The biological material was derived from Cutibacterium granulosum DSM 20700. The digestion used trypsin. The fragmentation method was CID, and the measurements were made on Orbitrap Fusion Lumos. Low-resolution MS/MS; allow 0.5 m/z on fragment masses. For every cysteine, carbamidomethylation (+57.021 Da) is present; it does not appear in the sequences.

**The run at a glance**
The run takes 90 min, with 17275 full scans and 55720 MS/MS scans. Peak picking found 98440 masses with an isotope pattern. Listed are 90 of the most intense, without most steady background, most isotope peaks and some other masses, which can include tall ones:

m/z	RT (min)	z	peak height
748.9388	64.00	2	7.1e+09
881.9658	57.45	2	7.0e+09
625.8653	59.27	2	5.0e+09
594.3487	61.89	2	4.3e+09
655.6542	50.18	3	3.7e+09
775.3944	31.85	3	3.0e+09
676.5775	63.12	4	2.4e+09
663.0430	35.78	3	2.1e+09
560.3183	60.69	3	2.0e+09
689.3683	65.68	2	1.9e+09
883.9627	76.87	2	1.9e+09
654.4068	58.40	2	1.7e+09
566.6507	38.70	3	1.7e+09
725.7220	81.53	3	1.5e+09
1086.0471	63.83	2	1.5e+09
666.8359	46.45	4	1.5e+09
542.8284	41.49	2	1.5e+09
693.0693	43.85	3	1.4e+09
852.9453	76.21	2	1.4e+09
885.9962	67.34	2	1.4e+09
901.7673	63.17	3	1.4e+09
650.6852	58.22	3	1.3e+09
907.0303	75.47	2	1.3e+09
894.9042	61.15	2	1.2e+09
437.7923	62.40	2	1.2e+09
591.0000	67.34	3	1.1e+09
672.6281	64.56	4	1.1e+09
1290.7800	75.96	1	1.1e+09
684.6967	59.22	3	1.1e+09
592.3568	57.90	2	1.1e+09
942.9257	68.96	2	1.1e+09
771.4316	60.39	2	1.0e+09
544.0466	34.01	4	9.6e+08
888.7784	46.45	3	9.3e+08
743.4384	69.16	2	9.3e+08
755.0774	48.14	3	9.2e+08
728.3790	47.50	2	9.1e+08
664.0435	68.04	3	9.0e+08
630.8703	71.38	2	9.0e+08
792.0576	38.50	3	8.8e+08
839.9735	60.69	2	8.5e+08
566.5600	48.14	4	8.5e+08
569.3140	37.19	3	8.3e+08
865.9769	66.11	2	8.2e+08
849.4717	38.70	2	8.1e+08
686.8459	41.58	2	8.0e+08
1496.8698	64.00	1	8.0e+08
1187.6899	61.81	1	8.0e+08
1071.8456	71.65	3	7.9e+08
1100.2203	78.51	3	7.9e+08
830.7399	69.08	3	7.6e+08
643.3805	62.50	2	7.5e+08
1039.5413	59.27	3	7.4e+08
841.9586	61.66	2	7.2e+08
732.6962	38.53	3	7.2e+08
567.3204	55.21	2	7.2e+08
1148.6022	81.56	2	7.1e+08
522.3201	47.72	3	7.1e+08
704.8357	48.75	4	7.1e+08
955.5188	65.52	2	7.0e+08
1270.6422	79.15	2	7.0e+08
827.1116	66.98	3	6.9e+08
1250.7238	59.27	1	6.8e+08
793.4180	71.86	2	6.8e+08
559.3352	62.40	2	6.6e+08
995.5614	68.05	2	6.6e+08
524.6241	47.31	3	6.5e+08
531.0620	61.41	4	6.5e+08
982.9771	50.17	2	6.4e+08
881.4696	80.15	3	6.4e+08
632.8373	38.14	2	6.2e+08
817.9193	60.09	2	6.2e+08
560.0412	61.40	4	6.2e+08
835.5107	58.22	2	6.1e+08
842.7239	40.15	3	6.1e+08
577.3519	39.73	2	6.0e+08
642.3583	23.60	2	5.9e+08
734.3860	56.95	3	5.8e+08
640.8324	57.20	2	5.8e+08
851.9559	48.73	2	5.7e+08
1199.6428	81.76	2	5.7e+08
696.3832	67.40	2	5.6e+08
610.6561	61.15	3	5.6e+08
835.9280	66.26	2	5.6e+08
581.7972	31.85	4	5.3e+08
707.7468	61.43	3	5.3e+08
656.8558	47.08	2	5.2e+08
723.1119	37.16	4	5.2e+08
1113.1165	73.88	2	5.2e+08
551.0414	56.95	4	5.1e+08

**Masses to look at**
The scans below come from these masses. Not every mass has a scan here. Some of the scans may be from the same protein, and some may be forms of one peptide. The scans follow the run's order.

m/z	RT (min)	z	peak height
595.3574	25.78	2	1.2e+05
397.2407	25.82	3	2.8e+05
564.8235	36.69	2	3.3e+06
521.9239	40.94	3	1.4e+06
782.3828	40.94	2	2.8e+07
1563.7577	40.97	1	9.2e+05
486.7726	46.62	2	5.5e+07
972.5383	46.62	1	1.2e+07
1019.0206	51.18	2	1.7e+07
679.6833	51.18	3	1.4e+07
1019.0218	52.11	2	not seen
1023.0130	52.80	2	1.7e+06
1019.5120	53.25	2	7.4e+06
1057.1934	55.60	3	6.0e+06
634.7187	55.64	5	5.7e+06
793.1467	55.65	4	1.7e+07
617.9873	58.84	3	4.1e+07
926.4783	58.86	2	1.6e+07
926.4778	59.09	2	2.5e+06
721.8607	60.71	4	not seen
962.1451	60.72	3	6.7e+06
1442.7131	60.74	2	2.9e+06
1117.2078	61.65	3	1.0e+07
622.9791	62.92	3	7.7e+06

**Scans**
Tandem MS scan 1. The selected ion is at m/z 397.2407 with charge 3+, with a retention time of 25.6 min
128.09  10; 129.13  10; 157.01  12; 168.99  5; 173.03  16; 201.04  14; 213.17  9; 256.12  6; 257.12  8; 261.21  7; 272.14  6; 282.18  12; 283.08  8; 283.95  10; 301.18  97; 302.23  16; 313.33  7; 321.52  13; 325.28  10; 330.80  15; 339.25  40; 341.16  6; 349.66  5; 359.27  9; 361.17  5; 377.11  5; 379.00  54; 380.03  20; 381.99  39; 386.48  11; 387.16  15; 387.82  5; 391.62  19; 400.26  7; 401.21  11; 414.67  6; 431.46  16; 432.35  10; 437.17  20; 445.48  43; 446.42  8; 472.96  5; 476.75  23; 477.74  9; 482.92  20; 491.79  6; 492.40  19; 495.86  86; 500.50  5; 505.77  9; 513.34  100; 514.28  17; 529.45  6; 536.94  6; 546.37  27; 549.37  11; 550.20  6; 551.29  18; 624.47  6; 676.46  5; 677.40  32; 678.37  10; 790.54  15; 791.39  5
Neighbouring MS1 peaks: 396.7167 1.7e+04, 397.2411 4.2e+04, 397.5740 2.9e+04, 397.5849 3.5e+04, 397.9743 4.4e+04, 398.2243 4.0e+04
Possible sequences:
1. LHQIGQIVPGK - 0.99
Protein: Small ribosomal subunit protein bS1 (rpsA, U1GH13)
Interpreted peaks:
301.18	y3
400.26	y4
513.34	y5
257.12	y5²⁺
321.52	y6²⁺
349.66	y7²⁺
492.40	b4
549.37	b5
677.40	b6
339.25	b6²⁺
790.54	b7
445.48	b8²⁺
129.13	y1-H2O
361.17	b3-H2O
514.28	y5 iso1
678.37	b6 iso1
791.39	b7 iso1

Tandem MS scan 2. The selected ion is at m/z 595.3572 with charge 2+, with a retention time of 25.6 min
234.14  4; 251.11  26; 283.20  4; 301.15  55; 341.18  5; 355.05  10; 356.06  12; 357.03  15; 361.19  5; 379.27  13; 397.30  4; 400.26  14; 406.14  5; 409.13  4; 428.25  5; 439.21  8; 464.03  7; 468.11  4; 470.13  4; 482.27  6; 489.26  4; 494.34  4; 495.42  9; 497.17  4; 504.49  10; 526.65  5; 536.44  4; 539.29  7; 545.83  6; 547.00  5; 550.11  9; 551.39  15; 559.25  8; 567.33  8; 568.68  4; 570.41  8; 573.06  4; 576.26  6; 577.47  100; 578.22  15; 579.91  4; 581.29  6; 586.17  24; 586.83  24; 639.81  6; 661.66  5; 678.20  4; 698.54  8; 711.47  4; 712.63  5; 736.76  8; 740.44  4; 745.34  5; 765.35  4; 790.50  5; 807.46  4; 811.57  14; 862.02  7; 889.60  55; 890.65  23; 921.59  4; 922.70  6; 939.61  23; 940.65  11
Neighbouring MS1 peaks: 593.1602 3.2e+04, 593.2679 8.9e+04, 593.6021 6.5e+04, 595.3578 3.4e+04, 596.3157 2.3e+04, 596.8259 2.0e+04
Same neutral mass as scan 1, in a different charge state and at about the same time. Recurring here: that scan's b7, y3 and y4.
Possible sequences:
1. LHQIGQIVPGK - 0.99
Protein: Small ribosomal subunit protein bS1 (rpsA, U1GH13)
Interpreted peaks:
301.15	y3
400.26	y4
698.54	y7
811.57	y8
939.61	y9
251.11	b2
379.27	b3
790.50	b7
889.60	b8
283.20	y3-H2O
495.42	y5-H2O
921.59	y9-H2O
361.19	b3-H2O
890.65	b8 iso1
940.65	y9 iso1

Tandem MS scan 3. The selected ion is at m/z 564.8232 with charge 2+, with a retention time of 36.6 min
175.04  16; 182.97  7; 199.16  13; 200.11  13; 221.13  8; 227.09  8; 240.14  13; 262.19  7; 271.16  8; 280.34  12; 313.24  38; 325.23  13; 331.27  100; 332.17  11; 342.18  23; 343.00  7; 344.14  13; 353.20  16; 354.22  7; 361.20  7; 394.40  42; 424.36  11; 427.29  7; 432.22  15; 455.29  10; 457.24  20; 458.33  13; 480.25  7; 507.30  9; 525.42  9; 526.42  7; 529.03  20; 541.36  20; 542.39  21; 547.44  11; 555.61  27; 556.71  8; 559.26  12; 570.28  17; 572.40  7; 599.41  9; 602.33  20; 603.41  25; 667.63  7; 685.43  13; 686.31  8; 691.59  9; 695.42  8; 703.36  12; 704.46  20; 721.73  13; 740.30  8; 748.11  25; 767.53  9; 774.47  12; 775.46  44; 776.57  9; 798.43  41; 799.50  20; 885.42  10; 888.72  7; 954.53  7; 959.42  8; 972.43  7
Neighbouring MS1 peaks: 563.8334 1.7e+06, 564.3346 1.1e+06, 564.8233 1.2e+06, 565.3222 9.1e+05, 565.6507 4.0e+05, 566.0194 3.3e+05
Possible sequences:
1. IIDIDLDRR - 0.85
Protein: Small ribosomal subunit protein bS1 (rpsA, U1GH13)
Interpreted peaks:
175.04	y1
331.27	y2
559.26	y4
280.34	y4²⁺
394.40	y6²⁺
227.09	b2
342.18	b3
455.29	b4
570.28	b5
798.43	b7
954.53	b8
313.24	y2-H2O
271.16	y4-H2O²⁺
885.42	y7-NH3
199.16	a2
427.29	a4
799.50	b7 iso1

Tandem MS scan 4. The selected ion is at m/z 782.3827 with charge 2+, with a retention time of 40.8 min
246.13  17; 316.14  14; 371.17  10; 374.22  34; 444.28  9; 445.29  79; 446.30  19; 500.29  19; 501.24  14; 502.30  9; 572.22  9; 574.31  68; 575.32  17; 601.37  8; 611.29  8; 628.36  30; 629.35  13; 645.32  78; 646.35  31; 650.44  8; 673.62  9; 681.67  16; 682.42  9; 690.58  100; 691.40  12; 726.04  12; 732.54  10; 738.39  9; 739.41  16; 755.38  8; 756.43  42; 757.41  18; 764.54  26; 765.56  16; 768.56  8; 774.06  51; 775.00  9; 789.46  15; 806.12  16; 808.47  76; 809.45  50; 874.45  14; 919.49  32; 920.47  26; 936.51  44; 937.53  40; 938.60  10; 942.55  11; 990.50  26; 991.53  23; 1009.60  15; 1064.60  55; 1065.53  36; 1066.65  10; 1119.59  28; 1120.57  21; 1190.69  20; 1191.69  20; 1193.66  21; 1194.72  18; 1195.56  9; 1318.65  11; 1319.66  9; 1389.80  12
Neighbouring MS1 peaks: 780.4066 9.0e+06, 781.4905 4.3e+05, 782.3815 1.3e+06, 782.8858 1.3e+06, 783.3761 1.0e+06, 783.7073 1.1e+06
Possible sequences:
1. IAWEQQYAEAQAR - 0.99
Protein: Small ribosomal subunit protein bS1 (rpsA, U1GH13)
Interpreted peaks:
246.13	y2
374.22	y3
445.29	y4
574.31	y5
645.32	y6
808.47	y7
936.51	y8
1064.60	y9
1193.66	y10
690.58	y11²⁺
726.04	y12²⁺
371.17	b3
500.29	b4
628.36	b5
756.43	b6
919.49	b7
990.50	b8
1119.59	b9
1190.69	b10
1318.65	b11
1389.80	b12
611.29	b5-NH3
738.39	b6-H2O
739.41	b6-NH3
446.30	y4 iso1
575.32	y5 iso1
629.35	b5 iso1
646.35	y6 iso1
757.41	b6 iso1
809.45	y7 iso1
1065.53	y9 iso1
1120.57	b9 iso1
1194.72	y10 iso1
1319.66	b11 iso1

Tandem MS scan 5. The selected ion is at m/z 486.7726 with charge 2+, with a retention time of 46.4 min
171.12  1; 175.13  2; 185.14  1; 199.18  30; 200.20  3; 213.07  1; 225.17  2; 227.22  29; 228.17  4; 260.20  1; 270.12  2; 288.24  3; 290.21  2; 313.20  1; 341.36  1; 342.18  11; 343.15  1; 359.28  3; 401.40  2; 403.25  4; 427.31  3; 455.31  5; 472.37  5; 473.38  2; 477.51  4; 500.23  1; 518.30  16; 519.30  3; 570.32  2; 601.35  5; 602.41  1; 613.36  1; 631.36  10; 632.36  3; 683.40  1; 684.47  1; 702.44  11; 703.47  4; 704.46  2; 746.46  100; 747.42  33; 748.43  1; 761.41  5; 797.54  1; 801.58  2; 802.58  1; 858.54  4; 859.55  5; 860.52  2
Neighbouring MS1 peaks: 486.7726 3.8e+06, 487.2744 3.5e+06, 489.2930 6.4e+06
Relative to scan 3, this peptide measures about 156.10 Da lighter. Recurring here: that scan's b2, b3, b4, b5 and y1. Moved by the same mass: scan 3's y4 to 403.25 (y3 here).
Possible sequences:
1. IIDIDLDR - 0.99
Protein: Small ribosomal subunit protein bS1 (rpsA, U1GH13)
Interpreted peaks:
175.13	y1
290.21	y2
403.25	y3
518.30	y4
631.36	y5
746.46	y6
859.55	y7
227.22	b2
342.18	b3
455.31	b4
570.32	b5
683.40	b6
199.18	a2
427.31	a4
519.30	y4 iso1
632.36	y5 iso1
747.42	y6 iso1
860.52	y7 iso1

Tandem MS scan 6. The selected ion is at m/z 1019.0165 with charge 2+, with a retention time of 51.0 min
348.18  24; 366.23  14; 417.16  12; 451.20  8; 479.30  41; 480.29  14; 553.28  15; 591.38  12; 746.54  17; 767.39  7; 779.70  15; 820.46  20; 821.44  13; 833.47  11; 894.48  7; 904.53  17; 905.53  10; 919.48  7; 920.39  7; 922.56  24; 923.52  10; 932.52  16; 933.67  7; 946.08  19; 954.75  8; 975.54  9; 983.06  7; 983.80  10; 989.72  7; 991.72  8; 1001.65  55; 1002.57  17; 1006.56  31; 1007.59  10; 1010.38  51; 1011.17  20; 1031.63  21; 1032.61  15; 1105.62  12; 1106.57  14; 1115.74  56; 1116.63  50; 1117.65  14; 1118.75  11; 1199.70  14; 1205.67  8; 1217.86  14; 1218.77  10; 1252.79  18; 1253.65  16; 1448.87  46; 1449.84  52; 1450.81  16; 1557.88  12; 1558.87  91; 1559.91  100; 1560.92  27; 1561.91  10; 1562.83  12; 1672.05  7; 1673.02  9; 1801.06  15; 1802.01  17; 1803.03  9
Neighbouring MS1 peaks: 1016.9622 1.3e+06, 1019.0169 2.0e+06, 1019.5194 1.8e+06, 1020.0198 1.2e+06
Possible sequences:
1. HVEIPEQVVSVNDDVMVK - 0.90
Protein: Small ribosomal subunit protein bS1 (rpsA, U1GH13)
Interpreted peaks:
591.38	y5
820.46	y7
919.48	y8
1006.56	y9
1105.62	y10
553.28	y10²⁺
1558.87	y14
1672.05	y15
1801.06	y16
366.23	b3
479.30	b4
833.47	b7
932.52	b8
1031.63	b9
1217.86	b11
946.08	b17²⁺
348.18	b3-H2O
1199.70	b11-H2O
451.20	a4
904.53	a8
1010.38	parent-H2O²⁺
480.29	b4 iso1
821.44	y7 iso1
933.67	b8 iso1
1007.59	y9 iso1
1032.61	b9 iso1
1218.77	b11 iso1
1559.91	y14 iso1
1673.02	y15 iso1
1802.01	y16 iso1

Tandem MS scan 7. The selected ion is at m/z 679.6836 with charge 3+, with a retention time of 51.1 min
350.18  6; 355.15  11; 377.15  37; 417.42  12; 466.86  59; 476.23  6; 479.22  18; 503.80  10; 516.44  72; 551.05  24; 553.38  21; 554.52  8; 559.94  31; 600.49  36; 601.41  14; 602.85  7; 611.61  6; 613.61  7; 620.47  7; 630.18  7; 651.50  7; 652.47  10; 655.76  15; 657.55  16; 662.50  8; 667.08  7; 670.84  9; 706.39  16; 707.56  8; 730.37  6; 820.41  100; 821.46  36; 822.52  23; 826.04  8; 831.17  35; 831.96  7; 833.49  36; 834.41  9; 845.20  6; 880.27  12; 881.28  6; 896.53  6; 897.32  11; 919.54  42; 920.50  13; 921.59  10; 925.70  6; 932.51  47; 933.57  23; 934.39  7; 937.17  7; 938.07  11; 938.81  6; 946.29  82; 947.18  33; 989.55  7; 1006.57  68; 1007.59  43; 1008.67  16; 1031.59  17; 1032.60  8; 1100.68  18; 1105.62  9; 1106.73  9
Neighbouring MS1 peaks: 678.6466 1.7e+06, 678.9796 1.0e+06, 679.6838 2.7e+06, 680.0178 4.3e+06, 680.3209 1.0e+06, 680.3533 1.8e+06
The same neutral mass as scan 6, at another charge and at about the same time. Recurring here: scan 6's b8, b9, b17²⁺, y7, y8, y9, y10 and y10²⁺.
Possible sequences:
1. HVEIPEQVVSVNDDVMVK - 0.99
Protein: Small ribosomal subunit protein bS1 (rpsA, U1GH13)
Interpreted peaks:
377.15	y3
476.23	y4
706.39	y6
820.41	y7
919.54	y8
1006.57	y9
503.80	y9²⁺
1105.62	y10
553.38	y10²⁺
602.85	y11²⁺
667.08	y12²⁺
479.22	b4
833.49	b7
417.42	b7²⁺
932.51	b8
466.86	b8²⁺
1031.59	b9
516.44	b9²⁺
559.94	b10²⁺
831.17	b15²⁺
896.53	b16²⁺
946.29	b17²⁺
551.05	b10-H2O²⁺
600.49	b11-H2O²⁺
657.55	b12-H2O²⁺
937.17	b17-H2O²⁺
707.56	y6 iso1
821.46	y7 iso1
834.41	b7 iso1
920.50	y8 iso1
933.57	b8 iso1
1007.59	y9 iso1
1032.60	b9 iso1

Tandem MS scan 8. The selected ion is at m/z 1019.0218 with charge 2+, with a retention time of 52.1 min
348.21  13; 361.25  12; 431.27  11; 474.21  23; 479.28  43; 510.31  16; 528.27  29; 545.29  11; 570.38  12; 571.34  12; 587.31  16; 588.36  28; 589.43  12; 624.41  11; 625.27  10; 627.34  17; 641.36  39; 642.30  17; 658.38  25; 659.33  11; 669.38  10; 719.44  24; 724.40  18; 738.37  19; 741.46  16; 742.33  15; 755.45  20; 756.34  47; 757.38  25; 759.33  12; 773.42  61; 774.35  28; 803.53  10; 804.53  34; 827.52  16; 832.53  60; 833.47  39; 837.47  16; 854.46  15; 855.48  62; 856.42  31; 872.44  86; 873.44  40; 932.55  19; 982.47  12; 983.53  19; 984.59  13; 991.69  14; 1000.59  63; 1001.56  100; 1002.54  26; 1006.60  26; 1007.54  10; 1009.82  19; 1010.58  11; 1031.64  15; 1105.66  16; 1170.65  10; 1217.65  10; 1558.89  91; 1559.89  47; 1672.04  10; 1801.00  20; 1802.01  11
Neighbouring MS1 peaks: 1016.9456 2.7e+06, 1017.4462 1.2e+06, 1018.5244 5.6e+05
The same neutral mass as scan 7, at another charge. The peaks in common include scan 7's b4, b8, b9, y9 and y10.
Possible sequences:
1. HVEIPEQVVSVNDDVMVK - 0.90
Protein: Small ribosomal subunit protein bS1 (rpsA, U1GH13)
Interpreted peaks:
1006.60	y9
1105.66	y10
1558.89	y14
1672.04	y15
1801.00	y16
479.28	b4
932.55	b8
1031.64	b9
1217.65	b11
348.21	b3-H2O
1007.54	y9 iso1
1559.89	y14 iso1
1802.01	y16 iso1

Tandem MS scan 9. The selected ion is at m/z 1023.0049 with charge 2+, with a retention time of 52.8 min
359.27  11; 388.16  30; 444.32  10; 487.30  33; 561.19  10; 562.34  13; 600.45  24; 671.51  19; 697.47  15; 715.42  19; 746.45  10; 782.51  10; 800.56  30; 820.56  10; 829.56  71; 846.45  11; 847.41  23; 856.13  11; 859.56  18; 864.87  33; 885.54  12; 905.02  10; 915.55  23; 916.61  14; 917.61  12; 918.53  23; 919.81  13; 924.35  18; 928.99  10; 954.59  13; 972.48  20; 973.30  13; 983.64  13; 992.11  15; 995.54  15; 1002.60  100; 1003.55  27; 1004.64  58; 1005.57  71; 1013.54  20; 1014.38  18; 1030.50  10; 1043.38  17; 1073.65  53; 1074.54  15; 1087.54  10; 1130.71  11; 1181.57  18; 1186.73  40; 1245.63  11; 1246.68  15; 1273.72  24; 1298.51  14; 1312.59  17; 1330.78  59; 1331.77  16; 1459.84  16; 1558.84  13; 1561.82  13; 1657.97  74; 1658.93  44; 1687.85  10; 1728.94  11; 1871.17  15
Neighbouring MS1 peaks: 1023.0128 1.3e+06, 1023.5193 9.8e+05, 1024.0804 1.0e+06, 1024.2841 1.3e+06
Possible sequences:
1. TSQAPTEGSLASDEALQALR - 0.90
Protein: Small ribosomal subunit protein bS1 (rpsA, U1GH13)
Interpreted peaks:
359.27	y3
487.30	y4
600.45	y5
671.51	y6
800.56	y7
915.55	y8
1002.60	y9
1073.65	y10
1186.73	y11
1273.72	y12
1330.78	y13
1459.84	y14
1657.97	y16
829.56	y16²⁺
1728.94	y17
864.87	y17²⁺
928.99	y18²⁺
388.16	b4
715.42	b7
859.56	b9
972.48	b10
1130.71	b12
1245.63	b13
1558.84	b16
782.51	y7-H2O
856.13	y17-H2O²⁺
697.47	b7-H2O
954.59	b10-H2O
916.61	y8 iso1
973.30	b10 iso1
1003.55	y9 iso1
1074.54	y10 iso1
1331.77	y13 iso1
1658.93	y16 iso1

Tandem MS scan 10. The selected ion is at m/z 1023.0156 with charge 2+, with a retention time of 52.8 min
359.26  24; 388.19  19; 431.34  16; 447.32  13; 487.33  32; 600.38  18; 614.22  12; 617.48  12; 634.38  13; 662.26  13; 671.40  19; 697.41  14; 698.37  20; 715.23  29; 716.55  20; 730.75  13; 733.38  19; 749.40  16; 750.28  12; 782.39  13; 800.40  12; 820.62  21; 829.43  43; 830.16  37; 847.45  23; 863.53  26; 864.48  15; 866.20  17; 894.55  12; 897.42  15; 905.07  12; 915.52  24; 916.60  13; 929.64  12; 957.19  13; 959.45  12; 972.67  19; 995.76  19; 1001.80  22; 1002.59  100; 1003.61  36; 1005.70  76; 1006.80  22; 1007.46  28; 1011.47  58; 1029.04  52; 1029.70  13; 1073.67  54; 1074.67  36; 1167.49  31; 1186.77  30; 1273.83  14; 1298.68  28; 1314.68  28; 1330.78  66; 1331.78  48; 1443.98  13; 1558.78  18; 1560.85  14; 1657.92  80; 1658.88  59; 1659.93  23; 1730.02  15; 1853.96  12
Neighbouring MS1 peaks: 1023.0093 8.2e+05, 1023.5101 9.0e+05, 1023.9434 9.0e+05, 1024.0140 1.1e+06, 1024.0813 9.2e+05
Same precursor as scan 9 and at about the same time. Recurring here: scan 9's y8, y9, y10, y11, y12, y13, y16 and y16²⁺.
Possible sequences:
1. TSQAPTEGSLASDEALQALR - 0.99
Protein: Small ribosomal subunit protein bS1 (rpsA, U1GH13)
Interpreted peaks:
359.26	y3
487.33	y4
600.38	y5
671.40	y6
800.40	y7
915.52	y8
1002.59	y9
1073.67	y10
1186.77	y11
1273.83	y12
1330.78	y13
1560.85	y15
1657.92	y16
829.43	y16²⁺
388.19	b4
1558.78	b16
820.62	y16-H2O²⁺
697.41	b7-H2O
698.37	b7-NH3
1853.96	b19-NH3
972.67	y19²⁺ or b10
916.60	y8 iso1
1003.61	y9 iso1
1074.67	y10 iso1
1331.78	y13 iso1
1658.88	y16 iso1

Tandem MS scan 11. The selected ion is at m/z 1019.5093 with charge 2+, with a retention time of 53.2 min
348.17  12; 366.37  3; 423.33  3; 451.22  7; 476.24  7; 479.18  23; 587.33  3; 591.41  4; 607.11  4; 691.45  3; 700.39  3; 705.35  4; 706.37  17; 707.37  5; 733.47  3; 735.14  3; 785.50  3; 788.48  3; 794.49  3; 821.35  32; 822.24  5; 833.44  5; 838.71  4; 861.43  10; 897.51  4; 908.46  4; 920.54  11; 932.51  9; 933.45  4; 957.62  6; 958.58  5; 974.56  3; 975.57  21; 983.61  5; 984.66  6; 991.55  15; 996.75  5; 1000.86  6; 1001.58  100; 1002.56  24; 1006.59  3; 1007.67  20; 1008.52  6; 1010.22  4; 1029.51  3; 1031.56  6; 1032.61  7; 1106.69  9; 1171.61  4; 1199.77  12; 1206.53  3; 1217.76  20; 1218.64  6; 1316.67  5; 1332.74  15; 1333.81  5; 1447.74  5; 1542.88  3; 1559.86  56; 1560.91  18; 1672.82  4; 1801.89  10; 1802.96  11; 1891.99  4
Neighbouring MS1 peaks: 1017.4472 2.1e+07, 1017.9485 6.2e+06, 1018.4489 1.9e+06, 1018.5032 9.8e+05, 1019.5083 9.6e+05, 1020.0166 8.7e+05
Against scan 8, this peptide measures about 0.98 Da heavier. Shared peaks include that scan's b4, b8, b9 and b11.
Possible sequences:
1. HVEIPEQVVSVN[+0.9840]DDVMVK - 0.99
Protein: Small ribosomal subunit protein bS1 (rpsA, U1GH13)
Interpreted peaks:
476.24	y4
591.41	y5
706.37	y6
821.35	y7
920.54	y8
1007.67	y9
1106.69	y10
1559.86	y14
1672.82	y15
1801.89	y16
366.37	b3
479.18	b4
705.35	b6
833.44	b7
932.51	b8
1031.56	b9
1217.76	b11
1332.74	b12
1447.74	b13
1891.99	b17
1316.67	y12-NH3
1542.88	y14-NH3
348.17	b3-H2O
1199.77	b11-H2O
451.22	a4
707.37	y6 iso1
822.24	y7 iso1
933.45	b8 iso1
1008.52	y9 iso1
1218.64	b11 iso1
1560.91	y14 iso1
1802.96	y16 iso1

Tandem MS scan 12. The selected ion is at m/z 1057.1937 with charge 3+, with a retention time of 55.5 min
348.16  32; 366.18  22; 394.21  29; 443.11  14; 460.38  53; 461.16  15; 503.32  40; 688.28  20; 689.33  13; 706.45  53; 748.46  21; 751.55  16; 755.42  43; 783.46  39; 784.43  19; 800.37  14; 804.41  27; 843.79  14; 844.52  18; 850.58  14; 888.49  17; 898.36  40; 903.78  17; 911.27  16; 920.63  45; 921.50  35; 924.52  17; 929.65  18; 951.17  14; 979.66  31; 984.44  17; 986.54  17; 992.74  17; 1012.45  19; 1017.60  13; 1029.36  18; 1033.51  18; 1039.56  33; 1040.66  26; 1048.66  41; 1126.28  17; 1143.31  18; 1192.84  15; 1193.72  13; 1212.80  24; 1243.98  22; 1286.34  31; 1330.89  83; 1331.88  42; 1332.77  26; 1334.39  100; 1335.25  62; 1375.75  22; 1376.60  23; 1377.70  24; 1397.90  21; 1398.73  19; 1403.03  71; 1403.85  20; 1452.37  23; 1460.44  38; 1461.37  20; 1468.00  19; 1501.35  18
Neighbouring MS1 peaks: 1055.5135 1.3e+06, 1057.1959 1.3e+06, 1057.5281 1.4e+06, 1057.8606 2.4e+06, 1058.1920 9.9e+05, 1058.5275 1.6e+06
Possible sequences:
1. HIDHPGEVVEVGQPVTVEVLDVDMDRER - 0.99
Protein: Small ribosomal subunit protein bS1 (rpsA, U1GH13)
Interpreted peaks:
460.38	y3
706.45	y5
920.63	y7
1376.60	y11
951.17	y16²⁺
979.66	y17²⁺
1029.36	y18²⁺
1143.31	y20²⁺
1192.84	y21²⁺
1334.39	y24²⁺
1403.03	y25²⁺
1460.44	y26²⁺
366.18	b3
503.32	b4
1212.80	b11
1397.90	b13
804.41	y6-NH3
1017.60	y8-H2O
1377.70	y11 iso1
1398.73	b13 iso1

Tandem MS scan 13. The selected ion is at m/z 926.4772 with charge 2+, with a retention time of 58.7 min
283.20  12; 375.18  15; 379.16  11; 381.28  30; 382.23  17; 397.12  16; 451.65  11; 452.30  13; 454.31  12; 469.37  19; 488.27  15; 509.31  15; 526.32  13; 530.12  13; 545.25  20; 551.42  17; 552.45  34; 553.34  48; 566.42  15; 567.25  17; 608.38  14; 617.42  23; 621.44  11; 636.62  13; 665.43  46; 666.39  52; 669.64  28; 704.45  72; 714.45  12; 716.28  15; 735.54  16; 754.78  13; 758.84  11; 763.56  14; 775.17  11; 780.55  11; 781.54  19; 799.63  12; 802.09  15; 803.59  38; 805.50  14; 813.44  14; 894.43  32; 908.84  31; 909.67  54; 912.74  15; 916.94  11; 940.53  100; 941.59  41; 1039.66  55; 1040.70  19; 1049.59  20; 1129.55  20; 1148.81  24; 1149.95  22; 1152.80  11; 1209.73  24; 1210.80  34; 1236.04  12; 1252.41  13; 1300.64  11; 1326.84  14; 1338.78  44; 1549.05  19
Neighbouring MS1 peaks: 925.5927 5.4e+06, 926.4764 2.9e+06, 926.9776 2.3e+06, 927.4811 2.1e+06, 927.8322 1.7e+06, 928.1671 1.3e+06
Possible sequences:
1. VEDGIEGLVHVSELAER - 0.99
Protein: Small ribosomal subunit protein bS1 (rpsA, U1GH13)
Interpreted peaks:
375.18	y3
488.27	y4
617.42	y5
704.45	y6
803.59	y7
940.53	y8
1039.66	y9
1152.80	y10
1209.73	y11
1338.78	y12
813.44	b8
1049.59	b10
1148.81	b11
775.17	b15²⁺
941.59	y8 iso1
1040.70	y9 iso1

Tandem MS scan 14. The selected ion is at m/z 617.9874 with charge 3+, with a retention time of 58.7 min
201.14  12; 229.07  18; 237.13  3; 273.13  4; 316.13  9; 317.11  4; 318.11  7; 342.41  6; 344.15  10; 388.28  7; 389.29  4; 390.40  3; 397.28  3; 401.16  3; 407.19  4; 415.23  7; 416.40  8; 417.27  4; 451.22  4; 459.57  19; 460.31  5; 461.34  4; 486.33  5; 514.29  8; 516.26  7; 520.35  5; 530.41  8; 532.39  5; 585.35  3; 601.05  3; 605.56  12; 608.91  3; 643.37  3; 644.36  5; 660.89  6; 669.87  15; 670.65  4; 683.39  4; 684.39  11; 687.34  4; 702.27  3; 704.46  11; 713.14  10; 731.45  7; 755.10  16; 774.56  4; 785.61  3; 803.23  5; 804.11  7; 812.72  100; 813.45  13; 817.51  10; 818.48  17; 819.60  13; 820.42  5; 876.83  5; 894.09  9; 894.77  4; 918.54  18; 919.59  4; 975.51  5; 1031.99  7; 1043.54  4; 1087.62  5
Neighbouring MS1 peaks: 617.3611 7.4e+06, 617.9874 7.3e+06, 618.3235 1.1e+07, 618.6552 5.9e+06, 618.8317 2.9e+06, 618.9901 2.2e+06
Possible sequences:
1. VEDGIEGLVHVSELAER - 0.99
Protein: Small ribosomal subunit protein bS1 (rpsA, U1GH13)
Interpreted peaks:
704.46	y6
520.35	y9²⁺
605.56	y11²⁺
669.87	y12²⁺
755.10	y14²⁺
812.72	y15²⁺
229.07	b2
344.15	b3
401.16	b4
514.29	b5
643.37	b6
813.45	b8
407.19	b8²⁺
687.34	y6-NH3
201.14	a2
316.13	a3
486.33	a5

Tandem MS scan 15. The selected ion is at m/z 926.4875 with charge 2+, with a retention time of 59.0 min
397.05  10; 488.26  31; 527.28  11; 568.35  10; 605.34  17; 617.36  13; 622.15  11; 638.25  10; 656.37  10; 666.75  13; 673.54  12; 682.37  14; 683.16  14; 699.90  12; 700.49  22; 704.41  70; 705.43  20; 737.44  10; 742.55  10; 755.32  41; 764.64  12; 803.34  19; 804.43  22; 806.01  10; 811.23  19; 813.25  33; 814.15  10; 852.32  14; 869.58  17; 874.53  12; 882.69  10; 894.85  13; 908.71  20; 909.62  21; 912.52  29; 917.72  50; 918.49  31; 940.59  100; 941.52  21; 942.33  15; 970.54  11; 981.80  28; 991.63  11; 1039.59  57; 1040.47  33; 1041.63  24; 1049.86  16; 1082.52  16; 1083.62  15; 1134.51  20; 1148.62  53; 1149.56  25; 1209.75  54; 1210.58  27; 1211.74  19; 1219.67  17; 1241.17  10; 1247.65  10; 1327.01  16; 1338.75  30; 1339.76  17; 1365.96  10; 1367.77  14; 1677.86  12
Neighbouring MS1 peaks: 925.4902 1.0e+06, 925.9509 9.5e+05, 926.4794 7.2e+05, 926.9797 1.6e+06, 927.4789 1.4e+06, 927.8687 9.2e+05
The same neutral mass as scan 14, in a different charge state and at about the same time. Recurring here: that scan's y6, y11²⁺ and y14²⁺.
Possible sequences:
1. VEDGIEGLVHVSELAER - 0.90
Protein: Small ribosomal subunit protein bS1 (rpsA, U1GH13)
Interpreted peaks:
488.26	y4
617.36	y5
704.41	y6
803.34	y7
940.59	y8
1039.59	y9
1209.75	y11
605.34	y11²⁺
1338.75	y12
755.32	y14²⁺
700.49	b7
912.52	b9
1148.62	b11
1677.86	b16
682.37	b7-H2O
917.72	parent-H2O²⁺
705.43	y6 iso1
941.52	y8 iso1
1040.47	y9 iso1
1149.56	b11 iso1
1210.58	y11 iso1
1339.76	y12 iso1

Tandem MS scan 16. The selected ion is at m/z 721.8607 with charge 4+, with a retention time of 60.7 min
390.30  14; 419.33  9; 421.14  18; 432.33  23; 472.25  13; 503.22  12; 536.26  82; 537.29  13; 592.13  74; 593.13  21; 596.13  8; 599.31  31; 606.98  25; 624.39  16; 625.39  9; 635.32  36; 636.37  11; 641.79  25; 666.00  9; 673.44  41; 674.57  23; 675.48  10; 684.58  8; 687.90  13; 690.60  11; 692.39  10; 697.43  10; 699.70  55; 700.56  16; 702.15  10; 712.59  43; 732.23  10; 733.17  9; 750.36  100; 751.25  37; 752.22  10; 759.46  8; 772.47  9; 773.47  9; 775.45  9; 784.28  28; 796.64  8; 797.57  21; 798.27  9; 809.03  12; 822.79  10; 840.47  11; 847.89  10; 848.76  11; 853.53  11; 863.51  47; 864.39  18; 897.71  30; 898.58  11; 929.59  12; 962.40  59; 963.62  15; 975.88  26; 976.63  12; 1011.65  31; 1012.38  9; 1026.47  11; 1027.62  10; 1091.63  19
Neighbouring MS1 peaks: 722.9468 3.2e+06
Compared with scan 12, this peptide measures about 285.15 Da lighter. Shared peaks include that scan's b4. Shifted by that mass: that scan's y5 to 421.14 (y3 here), y7 to 635.32 (y5 here), y11 to 1091.63 (y9 here).
Possible sequences:
1. HIDHPGEVVEVGQPVTVEVLDVDMDR - 0.99
Protein: Small ribosomal subunit protein bS1 (rpsA, U1GH13)
Interpreted peaks:
421.14	y3
536.26	y4
635.32	y5
750.36	y6
863.51	y7
1091.63	y9
503.22	b4
606.98	b11²⁺
699.70	b13²⁺
797.57	b15²⁺
847.89	b16²⁺
897.71	b17²⁺
1011.65	b19²⁺
712.59	b20³⁺
962.40	y8 or b18²⁺
537.29	y4 iso1
636.37	y5 iso1
751.25	y6 iso1
864.39	y7 iso1

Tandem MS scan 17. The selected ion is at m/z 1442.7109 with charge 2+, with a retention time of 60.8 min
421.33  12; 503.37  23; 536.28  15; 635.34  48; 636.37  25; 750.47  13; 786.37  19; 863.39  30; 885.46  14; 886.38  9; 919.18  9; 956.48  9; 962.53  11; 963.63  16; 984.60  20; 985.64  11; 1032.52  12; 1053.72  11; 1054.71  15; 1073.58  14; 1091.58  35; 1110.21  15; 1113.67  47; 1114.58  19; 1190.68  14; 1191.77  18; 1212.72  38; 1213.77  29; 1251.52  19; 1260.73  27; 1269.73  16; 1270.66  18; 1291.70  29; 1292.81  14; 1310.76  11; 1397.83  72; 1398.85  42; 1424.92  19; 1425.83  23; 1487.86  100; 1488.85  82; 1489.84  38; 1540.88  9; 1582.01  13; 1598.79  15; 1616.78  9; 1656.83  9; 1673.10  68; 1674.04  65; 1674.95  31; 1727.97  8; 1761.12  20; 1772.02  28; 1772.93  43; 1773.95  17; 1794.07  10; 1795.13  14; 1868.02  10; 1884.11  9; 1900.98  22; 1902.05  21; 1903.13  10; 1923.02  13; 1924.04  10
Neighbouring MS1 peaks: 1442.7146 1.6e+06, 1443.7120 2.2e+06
Same neutral mass as scan 16, in a different charge state and at about the same time. The peaks in common include scan 16's b4, y3, y4, y5, y6, y7 and y9.
Possible sequences:
1. HIDHPGEVVEVGQPVTVEVLDVDMDR - 0.99
Protein: Small ribosomal subunit protein bS1 (rpsA, U1GH13)
Interpreted peaks:
421.33	y3
536.28	y4
635.34	y5
750.47	y6
863.39	y7
962.53	y8
1091.58	y9
1190.68	y10
1291.70	y11
1487.86	y13
1673.10	y15
1772.02	y16
1900.98	y17
1191.77	y22²⁺
503.37	b4
786.37	b7
885.46	b8
984.60	b9
1113.67	b10
1212.72	b11
1269.73	b12
1397.83	b13
1794.07	b17
1923.02	b18
1073.58	y9-H2O
1884.11	y17-NH3
636.37	y5 iso1
886.38	b8 iso1
985.64	b9 iso1
1114.58	b10 iso1
1213.77	b11 iso1
1292.81	y11 iso1
1398.85	b13 iso1
1488.85	y13 iso1
1674.04	y15 iso1
1795.13	b17 iso1
1902.05	y17 iso1
1924.04	b18 iso1

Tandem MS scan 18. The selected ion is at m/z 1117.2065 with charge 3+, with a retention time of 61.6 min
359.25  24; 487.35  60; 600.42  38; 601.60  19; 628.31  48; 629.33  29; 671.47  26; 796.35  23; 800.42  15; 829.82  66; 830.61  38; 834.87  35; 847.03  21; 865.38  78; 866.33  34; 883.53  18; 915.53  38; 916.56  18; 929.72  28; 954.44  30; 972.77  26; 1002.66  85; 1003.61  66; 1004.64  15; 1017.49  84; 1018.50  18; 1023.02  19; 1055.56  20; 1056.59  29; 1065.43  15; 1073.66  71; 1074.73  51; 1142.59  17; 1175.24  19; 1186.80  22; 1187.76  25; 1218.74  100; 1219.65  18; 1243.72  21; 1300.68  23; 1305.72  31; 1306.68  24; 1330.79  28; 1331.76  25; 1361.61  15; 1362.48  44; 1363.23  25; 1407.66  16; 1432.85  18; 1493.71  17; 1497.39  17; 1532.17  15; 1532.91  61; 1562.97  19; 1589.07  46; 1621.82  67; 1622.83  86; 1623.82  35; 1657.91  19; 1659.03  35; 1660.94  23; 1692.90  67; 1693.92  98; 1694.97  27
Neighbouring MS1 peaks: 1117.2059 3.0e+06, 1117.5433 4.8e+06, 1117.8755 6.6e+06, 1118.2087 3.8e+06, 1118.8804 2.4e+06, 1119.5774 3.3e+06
Compared with scan 10, this peptide measures about 1304.58 Da heavier. The peaks in common include scan 10's y7, y8, y9, y10, y11, y13, y16 and y16²⁺. Shifted by that mass: that scan's b4 to 1692.90 (b17 here).
Possible sequences:
1. EAAVEQPASATSYTSQAPTEGSLASDEALQALR - 0.99
Protein: Small ribosomal subunit protein bS1 (rpsA, U1GH13)
Interpreted peaks:
359.25	y3
487.35	y4
600.42	y5
671.47	y6
800.42	y7
915.53	y8
1002.66	y9
1073.66	y10
1186.80	y11
1330.79	y13
1657.91	y16
829.82	y16²⁺
972.77	y19²⁺
1023.02	y20²⁺
1361.61	y27²⁺
628.31	b6
796.35	b8
883.53	b9
954.44	b10
1055.56	b11
1142.59	b12
1305.72	b13
1493.71	b15
1621.82	b16
1692.90	b17
847.03	b17²⁺
1532.17	b31²⁺
1056.59	y10-NH3
865.38	y17²⁺ or b9-H2O
601.60	y5 iso1
916.56	y8 iso1
1003.61	y9 iso1
1074.73	y10 iso1
1306.68	b13 iso1
1331.76	y13 iso1

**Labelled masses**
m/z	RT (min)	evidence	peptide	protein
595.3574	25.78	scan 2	LHQIGQIVPGK	rpsA
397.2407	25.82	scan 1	LHQIGQIVPGK	rpsA
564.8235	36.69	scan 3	IIDIDLDRR	rpsA
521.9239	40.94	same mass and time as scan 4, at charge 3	IAWEQQYAEAQAR	rpsA
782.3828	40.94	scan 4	IAWEQQYAEAQAR	rpsA
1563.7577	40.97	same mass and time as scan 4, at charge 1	IAWEQQYAEAQAR	rpsA
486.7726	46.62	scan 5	IIDIDLDR	rpsA
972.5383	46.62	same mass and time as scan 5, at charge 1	IIDIDLDR	rpsA
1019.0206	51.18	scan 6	HVEIPEQVVSVNDDVMVK	rpsA
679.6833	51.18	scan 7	HVEIPEQVVSVNDDVMVK	rpsA
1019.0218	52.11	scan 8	HVEIPEQVVSVNDDVMVK	rpsA
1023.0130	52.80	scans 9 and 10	TSQAPTEGSLASDEALQALR	rpsA
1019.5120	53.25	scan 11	HVEIPEQVVSVN[+0.9840]DDVMVK	rpsA
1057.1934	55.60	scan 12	HIDHPGEVVEVGQPVTVEVLDVDMDRER	rpsA
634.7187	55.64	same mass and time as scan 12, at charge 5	HIDHPGEVVEVGQPVTVEVLDVDMDRER	rpsA
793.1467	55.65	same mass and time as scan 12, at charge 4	HIDHPGEVVEVGQPVTVEVLDVDMDRER	rpsA
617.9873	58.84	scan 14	VEDGIEGLVHVSELAER	rpsA
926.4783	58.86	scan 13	VEDGIEGLVHVSELAER	rpsA
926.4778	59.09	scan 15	VEDGIEGLVHVSELAER	rpsA
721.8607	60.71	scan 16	HIDHPGEVVEVGQPVTVEVLDVDMDR	rpsA
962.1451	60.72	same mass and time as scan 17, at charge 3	HIDHPGEVVEVGQPVTVEVLDVDMDR	rpsA
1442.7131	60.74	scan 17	HIDHPGEVVEVGQPVTVEVLDVDMDR	rpsA
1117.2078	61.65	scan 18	EAAVEQPASATSYTSQAPTEGSLASDEALQALR	rpsA
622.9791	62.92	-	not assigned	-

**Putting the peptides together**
- Scans 1, 2, 3, 4, 5, 6, 7, 8, 9, 10, 11, 12, 13, 14, 15, 16, 17 and 18: 10 peptides of Small ribosomal subunit protein bS1 (rpsA, U1GH13). These scans cover residues 262-289, 308-318, 331-374, 433-445 and 462-494 of its 500 residues.